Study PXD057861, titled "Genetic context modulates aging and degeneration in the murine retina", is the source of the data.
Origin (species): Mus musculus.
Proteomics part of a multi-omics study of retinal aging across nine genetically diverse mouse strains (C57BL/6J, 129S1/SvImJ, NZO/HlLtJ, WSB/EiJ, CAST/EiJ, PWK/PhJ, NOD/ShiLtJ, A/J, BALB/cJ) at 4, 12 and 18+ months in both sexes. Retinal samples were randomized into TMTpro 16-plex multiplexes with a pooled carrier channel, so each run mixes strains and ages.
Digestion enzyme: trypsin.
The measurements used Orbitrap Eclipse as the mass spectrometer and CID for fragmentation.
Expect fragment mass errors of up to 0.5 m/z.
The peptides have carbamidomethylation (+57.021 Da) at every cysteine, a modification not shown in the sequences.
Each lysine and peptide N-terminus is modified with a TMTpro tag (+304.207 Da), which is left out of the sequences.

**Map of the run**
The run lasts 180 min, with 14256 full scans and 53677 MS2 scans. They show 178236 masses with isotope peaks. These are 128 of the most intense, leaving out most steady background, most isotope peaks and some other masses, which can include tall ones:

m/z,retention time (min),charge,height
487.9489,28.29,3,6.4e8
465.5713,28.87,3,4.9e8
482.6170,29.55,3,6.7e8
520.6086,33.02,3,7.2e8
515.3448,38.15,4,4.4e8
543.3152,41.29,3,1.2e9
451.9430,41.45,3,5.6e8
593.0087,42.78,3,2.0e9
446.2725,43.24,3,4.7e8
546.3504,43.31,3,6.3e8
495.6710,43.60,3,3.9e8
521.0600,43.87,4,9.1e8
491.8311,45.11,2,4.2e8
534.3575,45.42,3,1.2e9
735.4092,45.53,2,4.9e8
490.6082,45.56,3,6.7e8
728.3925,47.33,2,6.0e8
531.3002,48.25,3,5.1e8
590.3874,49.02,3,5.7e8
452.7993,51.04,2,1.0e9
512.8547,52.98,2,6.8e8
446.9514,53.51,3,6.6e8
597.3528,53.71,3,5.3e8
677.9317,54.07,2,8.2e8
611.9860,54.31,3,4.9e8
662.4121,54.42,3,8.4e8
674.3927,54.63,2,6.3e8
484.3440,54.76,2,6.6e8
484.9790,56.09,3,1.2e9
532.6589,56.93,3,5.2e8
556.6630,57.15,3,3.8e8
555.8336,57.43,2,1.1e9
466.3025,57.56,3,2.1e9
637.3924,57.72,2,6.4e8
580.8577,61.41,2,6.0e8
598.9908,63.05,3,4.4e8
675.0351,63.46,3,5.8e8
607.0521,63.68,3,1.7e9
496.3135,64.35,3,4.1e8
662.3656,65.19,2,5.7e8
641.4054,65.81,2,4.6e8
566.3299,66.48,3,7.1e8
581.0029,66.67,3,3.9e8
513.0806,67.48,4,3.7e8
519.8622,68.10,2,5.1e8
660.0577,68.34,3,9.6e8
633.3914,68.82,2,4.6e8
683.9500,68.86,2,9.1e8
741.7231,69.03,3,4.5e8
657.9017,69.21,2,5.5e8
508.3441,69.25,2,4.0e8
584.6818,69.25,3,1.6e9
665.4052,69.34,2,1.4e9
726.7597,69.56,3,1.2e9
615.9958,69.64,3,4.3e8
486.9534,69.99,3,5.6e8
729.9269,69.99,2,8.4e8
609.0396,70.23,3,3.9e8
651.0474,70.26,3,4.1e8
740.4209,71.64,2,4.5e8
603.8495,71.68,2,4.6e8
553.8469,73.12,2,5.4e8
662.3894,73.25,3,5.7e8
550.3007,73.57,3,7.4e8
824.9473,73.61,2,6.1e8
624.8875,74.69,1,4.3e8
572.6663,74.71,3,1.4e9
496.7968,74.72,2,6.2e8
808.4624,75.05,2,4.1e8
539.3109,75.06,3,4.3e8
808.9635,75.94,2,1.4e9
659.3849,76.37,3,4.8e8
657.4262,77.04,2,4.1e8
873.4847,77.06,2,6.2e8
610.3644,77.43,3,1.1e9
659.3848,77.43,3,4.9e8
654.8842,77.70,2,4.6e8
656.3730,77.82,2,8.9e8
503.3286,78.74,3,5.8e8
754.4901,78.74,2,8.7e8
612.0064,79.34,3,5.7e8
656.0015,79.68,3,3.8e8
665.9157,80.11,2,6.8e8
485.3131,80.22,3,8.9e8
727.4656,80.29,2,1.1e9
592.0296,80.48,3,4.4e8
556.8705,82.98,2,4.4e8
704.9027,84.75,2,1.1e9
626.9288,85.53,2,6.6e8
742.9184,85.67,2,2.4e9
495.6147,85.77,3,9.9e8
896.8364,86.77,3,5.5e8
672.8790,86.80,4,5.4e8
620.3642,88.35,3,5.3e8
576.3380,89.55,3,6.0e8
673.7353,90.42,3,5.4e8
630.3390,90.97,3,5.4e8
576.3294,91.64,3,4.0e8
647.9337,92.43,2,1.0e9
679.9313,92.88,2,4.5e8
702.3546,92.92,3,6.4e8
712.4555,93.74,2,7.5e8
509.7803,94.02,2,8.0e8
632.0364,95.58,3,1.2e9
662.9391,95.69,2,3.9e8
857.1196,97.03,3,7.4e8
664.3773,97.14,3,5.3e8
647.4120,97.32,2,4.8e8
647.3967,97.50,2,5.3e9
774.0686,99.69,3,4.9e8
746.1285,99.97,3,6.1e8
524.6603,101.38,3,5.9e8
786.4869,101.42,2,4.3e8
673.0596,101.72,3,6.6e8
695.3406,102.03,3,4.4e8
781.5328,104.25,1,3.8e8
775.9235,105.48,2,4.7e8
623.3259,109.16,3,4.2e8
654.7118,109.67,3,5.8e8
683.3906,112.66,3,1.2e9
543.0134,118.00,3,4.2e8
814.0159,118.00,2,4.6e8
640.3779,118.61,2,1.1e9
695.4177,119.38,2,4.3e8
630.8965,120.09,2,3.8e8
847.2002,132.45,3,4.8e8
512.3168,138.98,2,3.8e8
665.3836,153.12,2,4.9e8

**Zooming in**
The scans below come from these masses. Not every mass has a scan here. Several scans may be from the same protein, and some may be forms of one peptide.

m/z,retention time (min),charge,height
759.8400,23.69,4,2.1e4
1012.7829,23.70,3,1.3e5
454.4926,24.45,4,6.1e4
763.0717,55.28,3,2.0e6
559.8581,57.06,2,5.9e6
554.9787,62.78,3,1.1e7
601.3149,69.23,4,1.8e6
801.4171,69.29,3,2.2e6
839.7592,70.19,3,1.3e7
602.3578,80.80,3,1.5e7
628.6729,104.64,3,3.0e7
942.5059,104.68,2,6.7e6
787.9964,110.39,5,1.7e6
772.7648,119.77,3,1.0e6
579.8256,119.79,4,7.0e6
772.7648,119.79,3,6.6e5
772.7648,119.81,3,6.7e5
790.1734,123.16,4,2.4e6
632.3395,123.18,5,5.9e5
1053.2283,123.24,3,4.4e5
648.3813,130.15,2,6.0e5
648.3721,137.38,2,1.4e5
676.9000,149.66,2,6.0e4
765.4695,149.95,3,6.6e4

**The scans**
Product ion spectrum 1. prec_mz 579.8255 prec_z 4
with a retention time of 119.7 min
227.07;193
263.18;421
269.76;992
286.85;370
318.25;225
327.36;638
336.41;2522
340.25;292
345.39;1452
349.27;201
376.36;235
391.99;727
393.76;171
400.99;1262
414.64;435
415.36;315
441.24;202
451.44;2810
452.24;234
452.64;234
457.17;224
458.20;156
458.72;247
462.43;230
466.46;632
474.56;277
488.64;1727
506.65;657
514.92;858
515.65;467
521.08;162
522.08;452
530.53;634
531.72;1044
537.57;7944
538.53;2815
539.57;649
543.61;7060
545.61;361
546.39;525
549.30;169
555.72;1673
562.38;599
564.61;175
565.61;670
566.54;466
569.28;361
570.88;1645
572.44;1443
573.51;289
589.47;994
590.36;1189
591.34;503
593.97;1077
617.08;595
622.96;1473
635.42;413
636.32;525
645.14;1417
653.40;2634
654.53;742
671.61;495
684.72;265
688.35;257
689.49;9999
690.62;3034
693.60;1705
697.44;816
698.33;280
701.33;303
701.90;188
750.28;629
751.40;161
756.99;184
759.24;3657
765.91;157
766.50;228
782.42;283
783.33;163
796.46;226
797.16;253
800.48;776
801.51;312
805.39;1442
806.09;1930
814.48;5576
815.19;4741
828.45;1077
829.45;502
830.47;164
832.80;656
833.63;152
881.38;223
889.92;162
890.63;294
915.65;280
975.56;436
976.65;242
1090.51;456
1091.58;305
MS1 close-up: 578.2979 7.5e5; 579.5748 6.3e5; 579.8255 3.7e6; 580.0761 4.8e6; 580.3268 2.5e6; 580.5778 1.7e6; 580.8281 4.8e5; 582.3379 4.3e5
What each peak is: 451.44 -> y1 +K, 269.76 -> y2²⁺ +S, 653.40 -> y3 +D, 800.48 -> y4 +F, 400.99 -> y4²⁺, 645.14 -> y8²⁺, 814.48 -> y11²⁺ +PEL, 376.36 -> b1 +A, 590.36 -> b3 +LT, 689.49 -> b4 +V, 345.39 -> b4²⁺, 915.65 -> b6 +PE, 514.92 -> b7²⁺ +L, 693.60 -> b10²⁺ +TQQ, 759.24 -> b11²⁺ +M, 635.42 -> y3-H2O, 572.44 -> b3-H2O, 562.38 -> a3, 573.51 -> b3-H2O iso1, 591.34 -> b3 iso1, 654.53 -> y3 iso1, 690.62 -> b4 iso1, 801.51 -> y4 iso1
Candidates:
  ALTVPELTQQMFDSK | 99%
Source protein: Tubulin beta-2A chain (Tubb2a, Q7TMM9) (or a close relative)

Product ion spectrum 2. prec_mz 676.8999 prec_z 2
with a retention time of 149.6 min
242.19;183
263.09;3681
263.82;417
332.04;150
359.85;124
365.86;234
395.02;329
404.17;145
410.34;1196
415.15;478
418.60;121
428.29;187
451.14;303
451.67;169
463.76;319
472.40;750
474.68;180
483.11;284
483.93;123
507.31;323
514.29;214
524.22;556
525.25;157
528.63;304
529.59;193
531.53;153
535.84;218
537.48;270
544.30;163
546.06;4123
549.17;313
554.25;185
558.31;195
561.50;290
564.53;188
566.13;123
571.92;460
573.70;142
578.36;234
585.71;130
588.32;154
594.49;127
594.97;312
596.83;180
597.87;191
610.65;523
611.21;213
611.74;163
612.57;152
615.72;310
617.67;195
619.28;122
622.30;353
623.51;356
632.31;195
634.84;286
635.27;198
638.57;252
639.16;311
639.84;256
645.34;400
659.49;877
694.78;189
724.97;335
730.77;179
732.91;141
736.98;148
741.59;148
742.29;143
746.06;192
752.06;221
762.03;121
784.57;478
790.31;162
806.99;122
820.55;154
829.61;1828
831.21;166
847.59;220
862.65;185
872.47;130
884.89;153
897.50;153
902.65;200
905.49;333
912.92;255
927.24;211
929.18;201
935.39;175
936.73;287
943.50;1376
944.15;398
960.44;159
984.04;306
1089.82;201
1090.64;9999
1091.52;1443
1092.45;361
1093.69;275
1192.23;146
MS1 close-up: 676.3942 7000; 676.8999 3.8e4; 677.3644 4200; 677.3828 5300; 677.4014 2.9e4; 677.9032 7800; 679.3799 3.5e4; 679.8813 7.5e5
What each peak is: 263.09 -> y2 +PF, 410.34 -> y3 +F, 524.22 -> y4 +N, 659.49 -> b3 +ILQ, 829.61 -> b5 +AV, 943.50 -> b6 +N, 1090.64 -> b7 +F, 507.31 -> y4-NH3, 525.25 -> y4 iso1, 1091.52 -> b7 iso1
Candidates:
  ILQAVNFPF | 99%
Source protein: cAMP-dependent protein kinase catalytic subunit alpha (Prkaca, P05132)

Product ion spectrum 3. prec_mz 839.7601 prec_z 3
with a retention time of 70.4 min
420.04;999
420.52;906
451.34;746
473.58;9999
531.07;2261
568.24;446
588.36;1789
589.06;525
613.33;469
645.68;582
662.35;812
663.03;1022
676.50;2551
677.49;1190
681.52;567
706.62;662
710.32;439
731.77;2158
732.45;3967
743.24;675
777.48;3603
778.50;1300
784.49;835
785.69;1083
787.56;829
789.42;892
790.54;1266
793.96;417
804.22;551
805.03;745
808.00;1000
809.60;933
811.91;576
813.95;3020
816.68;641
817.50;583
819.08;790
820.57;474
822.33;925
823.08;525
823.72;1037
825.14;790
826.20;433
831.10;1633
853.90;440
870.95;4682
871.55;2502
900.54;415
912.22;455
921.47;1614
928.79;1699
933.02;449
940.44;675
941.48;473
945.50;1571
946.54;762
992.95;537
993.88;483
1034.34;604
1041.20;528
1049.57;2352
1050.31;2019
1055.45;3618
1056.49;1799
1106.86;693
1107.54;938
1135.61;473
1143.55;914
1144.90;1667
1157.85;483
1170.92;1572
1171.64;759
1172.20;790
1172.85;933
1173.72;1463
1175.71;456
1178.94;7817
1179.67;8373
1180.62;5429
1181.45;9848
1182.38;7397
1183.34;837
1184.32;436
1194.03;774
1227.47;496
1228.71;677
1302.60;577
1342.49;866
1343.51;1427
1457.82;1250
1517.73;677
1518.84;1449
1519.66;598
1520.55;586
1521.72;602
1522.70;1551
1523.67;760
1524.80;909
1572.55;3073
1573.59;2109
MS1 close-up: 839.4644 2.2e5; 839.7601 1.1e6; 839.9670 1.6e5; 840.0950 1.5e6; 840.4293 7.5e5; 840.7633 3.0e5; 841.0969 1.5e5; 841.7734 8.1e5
What each peak is: 451.34 -> y1 +K, 676.50 -> y3 +PQ, 945.50 -> y5 +LR, 473.58 -> y5²⁺, 531.07 -> y6²⁺ +D, 1175.71 -> y7 +D, 588.36 -> y7²⁺, 681.52 -> y9²⁺ +AD, 731.77 -> y10²⁺ +T, 789.42 -> y11²⁺ +D, 870.95 -> y12²⁺ +Y, 928.79 -> y13²⁺ +D, 992.95 -> y14²⁺ +E, 1049.57 -> y15²⁺ +I, 662.35 -> b3 +DIE, 777.48 -> b4 +D, 940.44 -> b5 +Y, 1055.45 -> b6 +D, 1227.47 -> b8 +TA, 1342.49 -> b9 +D, 1457.82 -> b10 +D, 1572.55 -> b11 +D, 921.47 -> b13²⁺ +LR, 677.49 -> y3 iso1, 778.50 -> b4 iso1, 941.48 -> b5 iso1, 946.54 -> y5 iso1, 1056.49 -> b6 iso1, 1573.59 -> b11 iso1
Candidates:
  DIEDYDTADDDLRPQK | 99%
Source protein: Rhodopsin kinase GRK1 (Grk1, Q9WVL4)

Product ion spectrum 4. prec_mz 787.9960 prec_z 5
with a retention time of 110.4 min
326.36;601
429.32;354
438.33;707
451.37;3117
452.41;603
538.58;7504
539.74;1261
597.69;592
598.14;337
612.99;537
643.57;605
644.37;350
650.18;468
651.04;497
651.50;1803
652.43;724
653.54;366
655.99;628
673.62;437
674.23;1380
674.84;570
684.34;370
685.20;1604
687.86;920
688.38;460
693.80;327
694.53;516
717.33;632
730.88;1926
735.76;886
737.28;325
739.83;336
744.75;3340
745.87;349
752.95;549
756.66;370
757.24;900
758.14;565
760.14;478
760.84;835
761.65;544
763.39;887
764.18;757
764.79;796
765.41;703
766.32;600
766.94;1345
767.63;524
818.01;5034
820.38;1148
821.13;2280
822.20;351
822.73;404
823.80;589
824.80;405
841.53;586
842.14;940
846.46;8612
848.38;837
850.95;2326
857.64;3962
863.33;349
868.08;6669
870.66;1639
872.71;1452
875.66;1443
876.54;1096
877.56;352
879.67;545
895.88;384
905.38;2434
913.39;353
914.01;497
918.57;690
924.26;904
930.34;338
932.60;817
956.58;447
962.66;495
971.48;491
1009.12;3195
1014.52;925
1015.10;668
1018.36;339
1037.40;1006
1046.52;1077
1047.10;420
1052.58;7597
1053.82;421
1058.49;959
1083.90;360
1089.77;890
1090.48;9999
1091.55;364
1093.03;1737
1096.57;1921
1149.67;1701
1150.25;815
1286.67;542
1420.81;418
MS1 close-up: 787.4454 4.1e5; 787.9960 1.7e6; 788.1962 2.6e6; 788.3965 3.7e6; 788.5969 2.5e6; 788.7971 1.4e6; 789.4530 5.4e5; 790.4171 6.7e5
What each peak is: 451.37 -> y1 +K, 538.58 -> y2 +S, 651.50 -> y3 +I, 763.39 -> y13²⁺, 842.14 -> y23³⁺, 737.28 -> b4, 868.08 -> y16-H2O²⁺, 1096.57 -> y20²⁺ or y29³⁺, 452.41 -> y1 iso1, 539.74 -> y2 iso1, 652.43 -> y3 iso1
Candidates:
  ESESCDCLQGFQLTHSLGGGTGSGMGTLLISK | 99%
Source protein: Tubulin beta-2A chain (Tubb2a, Q7TMM9) (or a close relative)

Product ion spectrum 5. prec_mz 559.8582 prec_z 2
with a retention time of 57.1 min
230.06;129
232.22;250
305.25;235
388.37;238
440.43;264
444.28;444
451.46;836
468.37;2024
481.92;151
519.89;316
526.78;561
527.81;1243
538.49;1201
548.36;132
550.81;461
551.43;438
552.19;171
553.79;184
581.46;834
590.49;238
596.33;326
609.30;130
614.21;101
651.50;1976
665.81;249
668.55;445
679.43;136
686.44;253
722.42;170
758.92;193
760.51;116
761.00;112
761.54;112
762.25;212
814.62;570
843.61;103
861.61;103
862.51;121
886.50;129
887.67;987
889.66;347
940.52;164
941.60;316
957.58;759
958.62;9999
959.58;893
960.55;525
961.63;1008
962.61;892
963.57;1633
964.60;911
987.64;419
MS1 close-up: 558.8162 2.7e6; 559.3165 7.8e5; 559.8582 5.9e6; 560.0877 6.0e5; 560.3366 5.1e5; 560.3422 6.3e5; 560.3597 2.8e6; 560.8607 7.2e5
What each peak is: nothing assigned
Candidates: unknown

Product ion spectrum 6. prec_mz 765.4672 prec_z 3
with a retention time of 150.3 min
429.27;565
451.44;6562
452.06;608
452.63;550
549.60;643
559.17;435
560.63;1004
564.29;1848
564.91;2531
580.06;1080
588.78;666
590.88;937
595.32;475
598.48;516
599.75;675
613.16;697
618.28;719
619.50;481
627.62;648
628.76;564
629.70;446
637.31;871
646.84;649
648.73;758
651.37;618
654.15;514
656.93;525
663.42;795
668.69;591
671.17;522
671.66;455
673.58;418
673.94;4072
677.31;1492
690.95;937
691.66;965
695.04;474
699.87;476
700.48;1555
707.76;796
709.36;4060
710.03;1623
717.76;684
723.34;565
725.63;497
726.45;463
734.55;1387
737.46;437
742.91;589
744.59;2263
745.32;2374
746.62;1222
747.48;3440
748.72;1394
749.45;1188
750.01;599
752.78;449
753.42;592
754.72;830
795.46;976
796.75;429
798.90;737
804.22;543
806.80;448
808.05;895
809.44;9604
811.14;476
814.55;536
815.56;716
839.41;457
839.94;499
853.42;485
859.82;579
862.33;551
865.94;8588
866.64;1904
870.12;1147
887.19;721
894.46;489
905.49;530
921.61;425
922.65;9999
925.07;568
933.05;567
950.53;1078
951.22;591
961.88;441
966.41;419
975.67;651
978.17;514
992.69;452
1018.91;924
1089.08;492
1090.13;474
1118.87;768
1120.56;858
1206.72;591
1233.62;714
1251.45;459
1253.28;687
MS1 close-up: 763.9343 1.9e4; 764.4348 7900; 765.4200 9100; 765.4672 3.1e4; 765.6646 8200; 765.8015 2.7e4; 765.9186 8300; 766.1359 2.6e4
What each peak is: 451.44 -> y1 +K, 564.29 -> y2 +L, 734.55 -> b5, 1120.56 -> b9, 673.94 -> b11²⁺ +II, 709.36 -> b12²⁺ +A, 745.32 -> b13²⁺ +A, 809.44 -> b14²⁺ +E, 865.94 -> b15²⁺ +L, 700.48 -> b12-H2O²⁺, 922.65 -> b7 or b16²⁺
Candidates:
  VGDGTTSVVIIAAELLK | 99%
Source protein: T-complex protein 1 subunit alpha (Tcp1, P11983)

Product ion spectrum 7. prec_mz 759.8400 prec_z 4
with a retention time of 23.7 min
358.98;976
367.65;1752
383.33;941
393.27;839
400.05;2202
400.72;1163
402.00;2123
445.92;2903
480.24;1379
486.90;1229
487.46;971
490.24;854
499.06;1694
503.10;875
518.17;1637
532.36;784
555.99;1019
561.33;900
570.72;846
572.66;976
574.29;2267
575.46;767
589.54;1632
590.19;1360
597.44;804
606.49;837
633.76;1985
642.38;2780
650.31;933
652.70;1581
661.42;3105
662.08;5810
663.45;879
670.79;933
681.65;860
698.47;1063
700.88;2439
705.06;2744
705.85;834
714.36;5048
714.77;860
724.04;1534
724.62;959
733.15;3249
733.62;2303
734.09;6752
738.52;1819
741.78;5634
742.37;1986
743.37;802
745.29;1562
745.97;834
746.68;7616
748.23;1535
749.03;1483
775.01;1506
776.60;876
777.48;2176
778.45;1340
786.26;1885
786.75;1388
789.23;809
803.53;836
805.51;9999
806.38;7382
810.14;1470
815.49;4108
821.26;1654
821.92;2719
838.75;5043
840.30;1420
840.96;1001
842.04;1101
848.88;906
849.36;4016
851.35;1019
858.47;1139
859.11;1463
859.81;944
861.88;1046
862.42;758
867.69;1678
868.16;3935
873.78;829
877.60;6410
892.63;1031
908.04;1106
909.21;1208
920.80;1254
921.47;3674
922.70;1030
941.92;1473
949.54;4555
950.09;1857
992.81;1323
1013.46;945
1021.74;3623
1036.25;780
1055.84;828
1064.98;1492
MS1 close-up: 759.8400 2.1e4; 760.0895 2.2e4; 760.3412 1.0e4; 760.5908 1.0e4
What each peak is: 574.29 -> y6, 661.42 -> y7 +S, 748.23 -> y8 +S, 1036.25 -> y12, 733.15 -> y17²⁺, 848.88 -> y20²⁺ +SGS, 877.60 -> y21²⁺ +G, 949.54 -> y23²⁺ +GS, 1021.74 -> y25²⁺ +GS, 1064.98 -> y26²⁺ +S, 821.26 -> b7, 858.47 -> b19²⁺, 805.51 -> y9 or y19²⁺, 575.46 -> y6 iso1
Candidates:
  GGGGNSSSSGSGSGSGSGSPSTGSSGSSSSPGAR | 99%
Source protein: Aspartyl/asparaginyl beta-hydroxylase (Asph, Q8BSY0)

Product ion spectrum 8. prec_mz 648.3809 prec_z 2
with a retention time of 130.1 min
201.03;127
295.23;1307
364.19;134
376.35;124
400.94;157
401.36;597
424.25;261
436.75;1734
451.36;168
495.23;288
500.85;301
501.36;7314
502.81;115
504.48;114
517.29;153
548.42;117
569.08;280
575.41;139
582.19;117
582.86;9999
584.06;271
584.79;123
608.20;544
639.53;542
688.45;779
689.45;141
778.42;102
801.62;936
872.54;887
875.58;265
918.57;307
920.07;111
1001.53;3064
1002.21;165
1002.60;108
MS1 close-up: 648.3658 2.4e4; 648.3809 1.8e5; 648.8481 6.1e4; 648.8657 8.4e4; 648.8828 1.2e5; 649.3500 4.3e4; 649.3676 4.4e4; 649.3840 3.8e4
What each peak is: 295.23 -> y2 +YL, 424.25 -> y3 +E, 495.23 -> y4 +A, 608.20 -> y5 +L, 688.45 -> b4, 801.62 -> b5 +L, 872.54 -> b6 +A, 1001.53 -> b7 +E, 639.53 -> prec-H2O²⁺, 689.45 -> b4 iso1
Candidates:
  AQAILAEYL | 99%
Source protein: Rhodopsin kinase GRK1 (Grk1, Q9WVL4)

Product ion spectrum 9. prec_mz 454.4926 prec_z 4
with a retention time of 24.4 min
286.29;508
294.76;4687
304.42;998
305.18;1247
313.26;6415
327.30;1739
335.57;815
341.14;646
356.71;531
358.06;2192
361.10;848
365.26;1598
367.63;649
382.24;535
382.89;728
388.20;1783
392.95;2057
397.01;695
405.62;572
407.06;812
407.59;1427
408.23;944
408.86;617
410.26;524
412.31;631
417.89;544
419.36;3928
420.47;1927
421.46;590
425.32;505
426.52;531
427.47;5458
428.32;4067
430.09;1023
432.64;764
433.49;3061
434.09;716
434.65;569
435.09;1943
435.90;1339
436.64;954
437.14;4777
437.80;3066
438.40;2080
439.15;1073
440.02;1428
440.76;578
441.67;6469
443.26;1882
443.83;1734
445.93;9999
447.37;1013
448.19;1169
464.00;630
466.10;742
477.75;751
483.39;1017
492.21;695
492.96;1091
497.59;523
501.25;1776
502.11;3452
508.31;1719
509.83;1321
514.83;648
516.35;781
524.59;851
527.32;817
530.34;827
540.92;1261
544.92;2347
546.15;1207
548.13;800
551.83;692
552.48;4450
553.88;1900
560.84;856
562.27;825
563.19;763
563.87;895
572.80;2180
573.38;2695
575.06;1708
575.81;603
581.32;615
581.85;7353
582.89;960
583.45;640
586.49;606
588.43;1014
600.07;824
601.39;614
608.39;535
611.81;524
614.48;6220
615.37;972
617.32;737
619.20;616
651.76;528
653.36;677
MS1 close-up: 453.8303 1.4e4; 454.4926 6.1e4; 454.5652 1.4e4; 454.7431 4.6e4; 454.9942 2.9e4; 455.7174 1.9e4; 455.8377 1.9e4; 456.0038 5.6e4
What each peak is: 588.43 -> y2 +HK, 502.11 -> y6²⁺, 581.85 -> y7²⁺ +C, 419.36 -> b1 +N, 516.35 -> b2 +P, 653.36 -> b3 +H, 501.25 -> b6²⁺ +CTS, 614.48 -> b8²⁺ +PE
Candidates:
  NPHCTSPEHK | 85%
Source protein: Prolow-density lipoprotein receptor-related protein 1 (Lrp1, Q91ZX7)

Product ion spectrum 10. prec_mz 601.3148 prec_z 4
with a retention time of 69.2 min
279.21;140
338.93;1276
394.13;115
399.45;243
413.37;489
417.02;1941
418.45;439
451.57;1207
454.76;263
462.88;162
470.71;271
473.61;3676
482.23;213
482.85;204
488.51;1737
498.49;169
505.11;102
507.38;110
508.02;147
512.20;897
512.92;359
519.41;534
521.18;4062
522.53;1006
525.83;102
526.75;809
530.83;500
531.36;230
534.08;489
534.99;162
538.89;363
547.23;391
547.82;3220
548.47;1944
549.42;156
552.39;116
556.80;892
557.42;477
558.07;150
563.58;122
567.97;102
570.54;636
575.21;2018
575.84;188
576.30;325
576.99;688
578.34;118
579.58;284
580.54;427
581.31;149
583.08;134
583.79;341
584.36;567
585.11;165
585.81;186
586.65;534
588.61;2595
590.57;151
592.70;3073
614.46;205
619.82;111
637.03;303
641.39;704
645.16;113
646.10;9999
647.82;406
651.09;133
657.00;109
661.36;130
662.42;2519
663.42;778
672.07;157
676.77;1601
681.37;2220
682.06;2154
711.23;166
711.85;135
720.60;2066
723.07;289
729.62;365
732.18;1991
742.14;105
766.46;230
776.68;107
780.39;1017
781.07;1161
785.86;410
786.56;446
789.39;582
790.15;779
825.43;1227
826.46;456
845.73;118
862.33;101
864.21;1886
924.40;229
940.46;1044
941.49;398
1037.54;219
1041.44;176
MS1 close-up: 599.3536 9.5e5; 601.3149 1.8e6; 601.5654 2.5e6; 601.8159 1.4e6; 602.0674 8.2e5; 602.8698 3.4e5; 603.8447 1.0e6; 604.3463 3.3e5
Against scan 3, the neutral mass is about 115.03 Da lighter. Recurring here: that scan's y1, y3, y5²⁺, y7²⁺, y9²⁺ and y10²⁺. Moved by the same mass, divided by the ion's charge: scan 3's b4 to 662.42 (b3 here), b5 to 825.43 (b4 here), b6 to 940.46 (b5 here), b13²⁺ to 864.21 (b12²⁺ here).
What each peak is: 451.57 -> y1 +K, 676.77 -> y3 +PQ, 338.93 -> y3²⁺, 417.02 -> y4²⁺ +R, 473.61 -> y5²⁺ +L, 588.61 -> y7²⁺ +DD, 646.10 -> y8²⁺ +D, 681.37 -> y9²⁺ +A, 732.18 -> y10²⁺ +T, 488.51 -> y10³⁺, 526.75 -> y11³⁺ +D, 418.45 -> b1 +I, 662.42 -> b3 +ED, 825.43 -> b4 +Y, 940.46 -> b5 +D, 556.80 -> b7²⁺ +TA, 614.46 -> b8²⁺ +D, 729.62 -> b10²⁺ +DD, 864.21 -> b12²⁺ +LR, 547.82 -> b7-H2O²⁺, 720.60 -> b10-H2O²⁺, 519.41 -> a2, 663.42 -> b3 iso1, 826.46 -> b4 iso1, 941.49 -> b5 iso1
Candidates:
  IEDYDTADDDLRPQK | 99%
Source protein: Rhodopsin kinase GRK1 (Grk1, Q9WVL4)

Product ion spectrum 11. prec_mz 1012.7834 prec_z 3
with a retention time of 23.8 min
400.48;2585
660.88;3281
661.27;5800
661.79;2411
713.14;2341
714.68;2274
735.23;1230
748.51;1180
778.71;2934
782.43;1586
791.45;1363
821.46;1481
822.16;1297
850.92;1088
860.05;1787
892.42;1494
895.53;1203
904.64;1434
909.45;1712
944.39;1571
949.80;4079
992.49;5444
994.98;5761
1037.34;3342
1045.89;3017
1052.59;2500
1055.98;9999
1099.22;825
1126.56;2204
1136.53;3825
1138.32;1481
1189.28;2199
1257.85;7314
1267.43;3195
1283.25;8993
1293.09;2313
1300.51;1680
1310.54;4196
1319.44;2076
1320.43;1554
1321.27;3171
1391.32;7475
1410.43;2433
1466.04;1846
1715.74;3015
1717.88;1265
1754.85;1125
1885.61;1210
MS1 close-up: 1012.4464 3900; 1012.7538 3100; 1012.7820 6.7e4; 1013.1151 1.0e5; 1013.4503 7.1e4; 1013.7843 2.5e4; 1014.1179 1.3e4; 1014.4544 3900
Same neutral mass as scan 7, at another charge and at about the same time. Recurring here: scan 7's b7, y7, y8 and y23²⁺.
What each peak is: 661.27 -> y7, 748.51 -> y8 +S, 892.42 -> y10 +SG, 1321.27 -> y15, 949.80 -> y23²⁺, 821.46 -> b7, 1052.59 -> b10 +SSG, 1715.74 -> b19, 1319.44 -> b30²⁺, 1055.98 -> y26-H2O²⁺, 1300.51 -> y32-H2O²⁺, 1410.43 -> b15-NH3
Candidates:
  GGGGNSSSSGSGSGSGSGSPSTGSSGSSSSPGAR | 90%
Source protein: Aspartyl/asparaginyl beta-hydroxylase (Asph, Q8BSY0)

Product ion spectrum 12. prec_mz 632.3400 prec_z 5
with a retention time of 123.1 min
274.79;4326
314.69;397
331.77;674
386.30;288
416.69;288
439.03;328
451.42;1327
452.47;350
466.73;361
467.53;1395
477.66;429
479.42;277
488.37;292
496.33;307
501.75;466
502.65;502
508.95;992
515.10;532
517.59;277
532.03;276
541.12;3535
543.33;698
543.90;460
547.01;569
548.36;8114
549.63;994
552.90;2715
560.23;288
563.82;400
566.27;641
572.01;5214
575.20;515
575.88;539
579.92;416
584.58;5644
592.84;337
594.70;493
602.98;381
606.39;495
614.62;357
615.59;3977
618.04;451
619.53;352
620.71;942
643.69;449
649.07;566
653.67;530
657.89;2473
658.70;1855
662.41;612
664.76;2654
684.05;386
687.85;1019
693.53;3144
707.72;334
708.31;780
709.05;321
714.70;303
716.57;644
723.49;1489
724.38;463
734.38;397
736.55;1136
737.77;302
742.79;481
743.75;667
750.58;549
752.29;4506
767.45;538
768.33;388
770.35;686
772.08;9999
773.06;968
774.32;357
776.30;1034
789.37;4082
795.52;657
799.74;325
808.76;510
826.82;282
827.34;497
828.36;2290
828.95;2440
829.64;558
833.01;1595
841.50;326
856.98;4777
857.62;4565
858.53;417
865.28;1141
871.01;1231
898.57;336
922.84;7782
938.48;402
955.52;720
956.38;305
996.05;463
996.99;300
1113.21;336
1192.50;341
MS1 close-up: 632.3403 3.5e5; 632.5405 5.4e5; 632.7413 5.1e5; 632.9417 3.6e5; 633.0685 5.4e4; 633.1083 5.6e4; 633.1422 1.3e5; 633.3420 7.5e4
What each peak is: 451.42 -> y1 +K, 548.36 -> y2 +P, 274.79 -> y2²⁺, 662.41 -> y3 +N, 467.53 -> y6²⁺ +TGL, 541.12 -> y7²⁺ +F, 584.58 -> y8²⁺ +S, 657.89 -> y9²⁺ +F, 723.49 -> y10²⁺ +M, 752.29 -> y11²⁺ +G, 772.08 -> b11²⁺, 828.36 -> b12²⁺ +I, 856.98 -> b13²⁺ +G, 922.84 -> b14²⁺ +M, 452.47 -> y1 iso1
Candidates:
  TPGTWSHITEQIGMFSFTGLNPK | 99%
Source protein: Aspartate aminotransferase, cytoplasmic (Got1, P05201)

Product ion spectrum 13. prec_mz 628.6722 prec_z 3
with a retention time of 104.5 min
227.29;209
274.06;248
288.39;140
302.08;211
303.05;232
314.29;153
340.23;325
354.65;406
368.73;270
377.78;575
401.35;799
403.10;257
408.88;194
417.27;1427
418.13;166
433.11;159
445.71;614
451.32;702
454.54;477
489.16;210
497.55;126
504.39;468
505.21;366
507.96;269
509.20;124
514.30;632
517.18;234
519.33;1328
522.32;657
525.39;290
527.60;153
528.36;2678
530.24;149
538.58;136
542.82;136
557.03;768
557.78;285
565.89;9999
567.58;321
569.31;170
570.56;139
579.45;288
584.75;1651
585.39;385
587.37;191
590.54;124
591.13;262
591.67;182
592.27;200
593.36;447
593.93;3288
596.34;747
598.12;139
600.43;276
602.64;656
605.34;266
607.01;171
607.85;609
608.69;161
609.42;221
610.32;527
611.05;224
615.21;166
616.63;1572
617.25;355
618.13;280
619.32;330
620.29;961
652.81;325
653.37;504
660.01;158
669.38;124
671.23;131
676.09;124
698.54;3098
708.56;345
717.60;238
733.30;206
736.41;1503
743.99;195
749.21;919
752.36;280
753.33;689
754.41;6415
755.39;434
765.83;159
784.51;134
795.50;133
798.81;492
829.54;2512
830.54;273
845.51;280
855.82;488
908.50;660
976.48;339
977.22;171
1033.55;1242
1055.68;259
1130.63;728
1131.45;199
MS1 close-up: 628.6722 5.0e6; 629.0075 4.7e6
What each peak is: 401.35 -> y3 +LLR, 698.54 -> y6 +APE, 829.54 -> y7 +M, 976.48 -> y8 +F, 1033.55 -> y9 +G, 1130.63 -> y10 +P, 565.89 -> y10²⁺, 616.63 -> y11²⁺ +T, 525.39 -> b2 +GY, 596.34 -> b3 +A, 653.37 -> b4 +G, 754.41 -> b5 +T, 908.50 -> b7 +PG, 1055.68 -> b8 +F, 528.36 -> b8²⁺, 593.93 -> b9²⁺ +M, 609.42 -> y5-H2O, 736.41 -> b5-H2O, 519.33 -> b8-H2O²⁺, 584.75 -> b9-H2O²⁺, 620.29 -> b10-H2O²⁺, 755.39 -> b5 iso1, 830.54 -> y7 iso1, 1131.45 -> y10 iso1
Candidates:
  GYAGTPGFMAPELLR | 99%
Source protein: Rhodopsin kinase GRK1 (Grk1, Q9WVL4)

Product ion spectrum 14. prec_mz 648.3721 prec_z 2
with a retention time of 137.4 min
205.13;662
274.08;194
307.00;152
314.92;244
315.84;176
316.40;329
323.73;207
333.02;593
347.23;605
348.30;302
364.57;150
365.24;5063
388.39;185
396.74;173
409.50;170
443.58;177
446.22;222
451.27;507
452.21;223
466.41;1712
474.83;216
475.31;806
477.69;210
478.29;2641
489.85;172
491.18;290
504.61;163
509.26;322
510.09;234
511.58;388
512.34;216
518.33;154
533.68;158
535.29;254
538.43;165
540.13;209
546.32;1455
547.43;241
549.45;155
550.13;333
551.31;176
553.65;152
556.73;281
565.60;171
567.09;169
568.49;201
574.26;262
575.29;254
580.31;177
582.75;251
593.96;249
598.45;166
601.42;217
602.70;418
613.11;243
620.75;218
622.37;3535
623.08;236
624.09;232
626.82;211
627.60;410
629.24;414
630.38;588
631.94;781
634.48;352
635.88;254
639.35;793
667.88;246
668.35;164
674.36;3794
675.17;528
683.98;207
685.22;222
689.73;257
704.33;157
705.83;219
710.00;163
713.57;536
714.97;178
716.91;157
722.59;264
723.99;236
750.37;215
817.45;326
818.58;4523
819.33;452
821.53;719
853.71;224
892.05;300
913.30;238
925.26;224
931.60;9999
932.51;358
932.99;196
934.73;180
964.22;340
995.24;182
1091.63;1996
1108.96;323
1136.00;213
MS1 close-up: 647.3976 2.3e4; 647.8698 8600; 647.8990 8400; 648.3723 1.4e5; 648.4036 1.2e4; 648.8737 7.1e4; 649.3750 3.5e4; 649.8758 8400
What each peak is: nothing assigned
Candidates: no reliable match

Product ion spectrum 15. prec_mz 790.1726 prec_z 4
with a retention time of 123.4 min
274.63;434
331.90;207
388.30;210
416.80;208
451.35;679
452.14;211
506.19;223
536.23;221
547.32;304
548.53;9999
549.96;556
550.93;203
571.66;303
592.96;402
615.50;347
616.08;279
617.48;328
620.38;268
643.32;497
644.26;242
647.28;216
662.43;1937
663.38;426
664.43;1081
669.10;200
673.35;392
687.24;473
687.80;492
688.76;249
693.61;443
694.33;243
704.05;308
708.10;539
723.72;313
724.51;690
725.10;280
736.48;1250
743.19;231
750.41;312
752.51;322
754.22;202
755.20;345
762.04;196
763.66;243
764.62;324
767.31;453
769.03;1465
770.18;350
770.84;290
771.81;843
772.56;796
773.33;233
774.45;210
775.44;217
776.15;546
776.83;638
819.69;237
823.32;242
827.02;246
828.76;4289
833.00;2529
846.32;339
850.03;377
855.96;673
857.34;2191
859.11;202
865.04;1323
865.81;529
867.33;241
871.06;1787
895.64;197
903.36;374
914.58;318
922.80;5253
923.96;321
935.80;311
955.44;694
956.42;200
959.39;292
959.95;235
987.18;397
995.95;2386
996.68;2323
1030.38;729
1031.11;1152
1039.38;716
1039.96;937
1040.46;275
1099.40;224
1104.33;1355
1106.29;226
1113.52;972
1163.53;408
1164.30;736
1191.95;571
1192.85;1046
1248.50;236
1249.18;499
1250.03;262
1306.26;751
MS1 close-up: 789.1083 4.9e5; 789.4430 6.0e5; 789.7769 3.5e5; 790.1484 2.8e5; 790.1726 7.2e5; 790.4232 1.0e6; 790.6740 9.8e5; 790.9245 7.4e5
Same neutral mass as scan 12, in a different charge state and at about the same time. Recurring here: that scan's b12²⁺, b13²⁺, b14²⁺, y1, y2 and y3.
What each peak is: 451.35 -> y1 +K, 548.53 -> y2 +P, 662.43 -> y3 +N, 828.76 -> b12²⁺, 857.34 -> b13²⁺ +G, 922.80 -> b14²⁺ +M, 995.95 -> b15²⁺ +F, 1039.96 -> b16²⁺ +S, 1113.52 -> b17²⁺ +F, 1104.33 -> b17-H2O²⁺ or y17-NH3²⁺, 663.38 -> y3 iso1
Candidates:
  TPGTWSHITEQIGMFSFTGLNPK | 99%
Source protein: Aspartate aminotransferase, cytoplasmic (Got1, P05201)

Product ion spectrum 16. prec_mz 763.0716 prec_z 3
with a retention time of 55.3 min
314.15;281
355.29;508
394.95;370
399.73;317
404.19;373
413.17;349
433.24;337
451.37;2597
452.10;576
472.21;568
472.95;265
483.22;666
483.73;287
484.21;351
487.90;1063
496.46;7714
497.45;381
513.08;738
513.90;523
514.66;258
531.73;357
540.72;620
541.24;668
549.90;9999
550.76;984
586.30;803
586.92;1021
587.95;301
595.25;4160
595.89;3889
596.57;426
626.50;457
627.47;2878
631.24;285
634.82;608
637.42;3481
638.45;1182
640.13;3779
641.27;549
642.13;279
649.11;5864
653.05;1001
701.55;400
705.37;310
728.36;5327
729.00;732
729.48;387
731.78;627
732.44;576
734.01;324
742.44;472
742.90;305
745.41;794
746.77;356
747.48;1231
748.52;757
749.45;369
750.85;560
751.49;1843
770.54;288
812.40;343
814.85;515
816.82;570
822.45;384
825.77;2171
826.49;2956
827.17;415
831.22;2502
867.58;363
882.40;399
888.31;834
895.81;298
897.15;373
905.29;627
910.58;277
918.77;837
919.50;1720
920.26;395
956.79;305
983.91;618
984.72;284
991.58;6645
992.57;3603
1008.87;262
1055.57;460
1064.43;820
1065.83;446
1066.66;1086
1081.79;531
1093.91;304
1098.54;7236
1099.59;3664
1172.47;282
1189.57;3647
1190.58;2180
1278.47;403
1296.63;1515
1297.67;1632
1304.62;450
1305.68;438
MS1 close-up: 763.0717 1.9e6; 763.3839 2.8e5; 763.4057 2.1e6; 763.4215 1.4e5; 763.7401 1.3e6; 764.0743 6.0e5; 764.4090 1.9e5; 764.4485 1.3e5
What each peak is: 451.37 -> y1 +K, 637.42 -> y2 +W, 991.58 -> y5 +PEQ, 496.46 -> y5²⁺, 1189.57 -> y7 +PT, 595.25 -> y7²⁺, 1304.62 -> y8 +D, 653.05 -> y8²⁺, 831.22 -> y12²⁺, 888.31 -> y13²⁺ +N, 627.47 -> b3 +AHN, 882.40 -> b6 +PTG, 1098.54 -> b8 +TD, 549.90 -> b8²⁺, 1296.63 -> b10 +PT, 649.11 -> b10²⁺, 825.77 -> b13²⁺ +PEQ, 918.77 -> b14²⁺ +W, 747.48 -> y3-H2O, 586.30 -> y7-H2O²⁺, 638.45 -> y2 iso1, 992.57 -> y5 iso1, 1099.59 -> b8 iso1, 1190.58 -> y7 iso1, 1305.68 -> y8 iso1
Candidates:
  AHNPTGTDPTPEQWK | 99%
Source protein: Aspartate aminotransferase, cytoplasmic (Got1, P05201)

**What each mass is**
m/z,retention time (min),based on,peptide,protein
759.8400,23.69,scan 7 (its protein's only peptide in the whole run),GGGGNSSSSGSGSGSGSGSPSTGSSGSSSSPGAR,Asph (rests on one peptide)
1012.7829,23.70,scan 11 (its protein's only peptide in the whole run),GGGGNSSSSGSGSGSGSGSPSTGSSGSSSSPGAR,Asph (rests on one peptide)
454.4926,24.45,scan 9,NPHCTSPEHK,Lrp1
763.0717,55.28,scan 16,AHNPTGTDPTPEQWK,Got1
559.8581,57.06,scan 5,unlabelled,-
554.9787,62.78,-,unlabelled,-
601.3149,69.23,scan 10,IEDYDTADDDLRPQK,Grk1
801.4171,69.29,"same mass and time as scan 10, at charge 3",IEDYDTADDDLRPQK,Grk1
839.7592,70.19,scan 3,DIEDYDTADDDLRPQK,Grk1
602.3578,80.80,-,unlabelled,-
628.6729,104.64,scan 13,GYAGTPGFMAPELLR,Grk1
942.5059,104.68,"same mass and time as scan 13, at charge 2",GYAGTPGFMAPELLR,Grk1
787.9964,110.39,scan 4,ESESCDCLQGFQLTHSLGGGTGSGMGTLLISK,Tubb2a (or a close relative)
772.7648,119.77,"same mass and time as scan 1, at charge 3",ALTVPELTQQMFDSK,Tubb2a (or a close relative)
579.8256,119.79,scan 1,ALTVPELTQQMFDSK,Tubb2a (or a close relative)
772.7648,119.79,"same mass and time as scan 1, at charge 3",ALTVPELTQQMFDSK,Tubb2a (or a close relative)
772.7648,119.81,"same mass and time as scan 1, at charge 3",ALTVPELTQQMFDSK,Tubb2a (or a close relative)
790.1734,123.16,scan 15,TPGTWSHITEQIGMFSFTGLNPK,Got1
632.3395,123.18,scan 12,TPGTWSHITEQIGMFSFTGLNPK,Got1
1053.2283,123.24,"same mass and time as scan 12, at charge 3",TPGTWSHITEQIGMFSFTGLNPK,Got1
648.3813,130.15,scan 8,AQAILAEYL,Grk1
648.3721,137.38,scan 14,unlabelled,-
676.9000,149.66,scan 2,ILQAVNFPF,Prkaca
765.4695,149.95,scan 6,VGDGTTSVVIIAAELLK,Tcp1

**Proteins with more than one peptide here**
- Scans 1 and 4: 2 peptides of Tubulin beta-2A chain (Tubb2a, Q7TMM9). These scans cover residues 123-154 and 283-297 of its 445 residues. Each could also come from a close relative.
- Scans 3, 8, 10 and 13: 4 peptides of Rhodopsin kinase GRK1 (Grk1, Q9WVL4). These scans cover residues 91-115 and 351-365 of its 564 residues.
- Scans 12, 15 and 16: 2 peptides of Aspartate aminotransferase, cytoplasmic (Got1, P05201). These scans cover residues 193-207 and 347-369 of its 413 residues.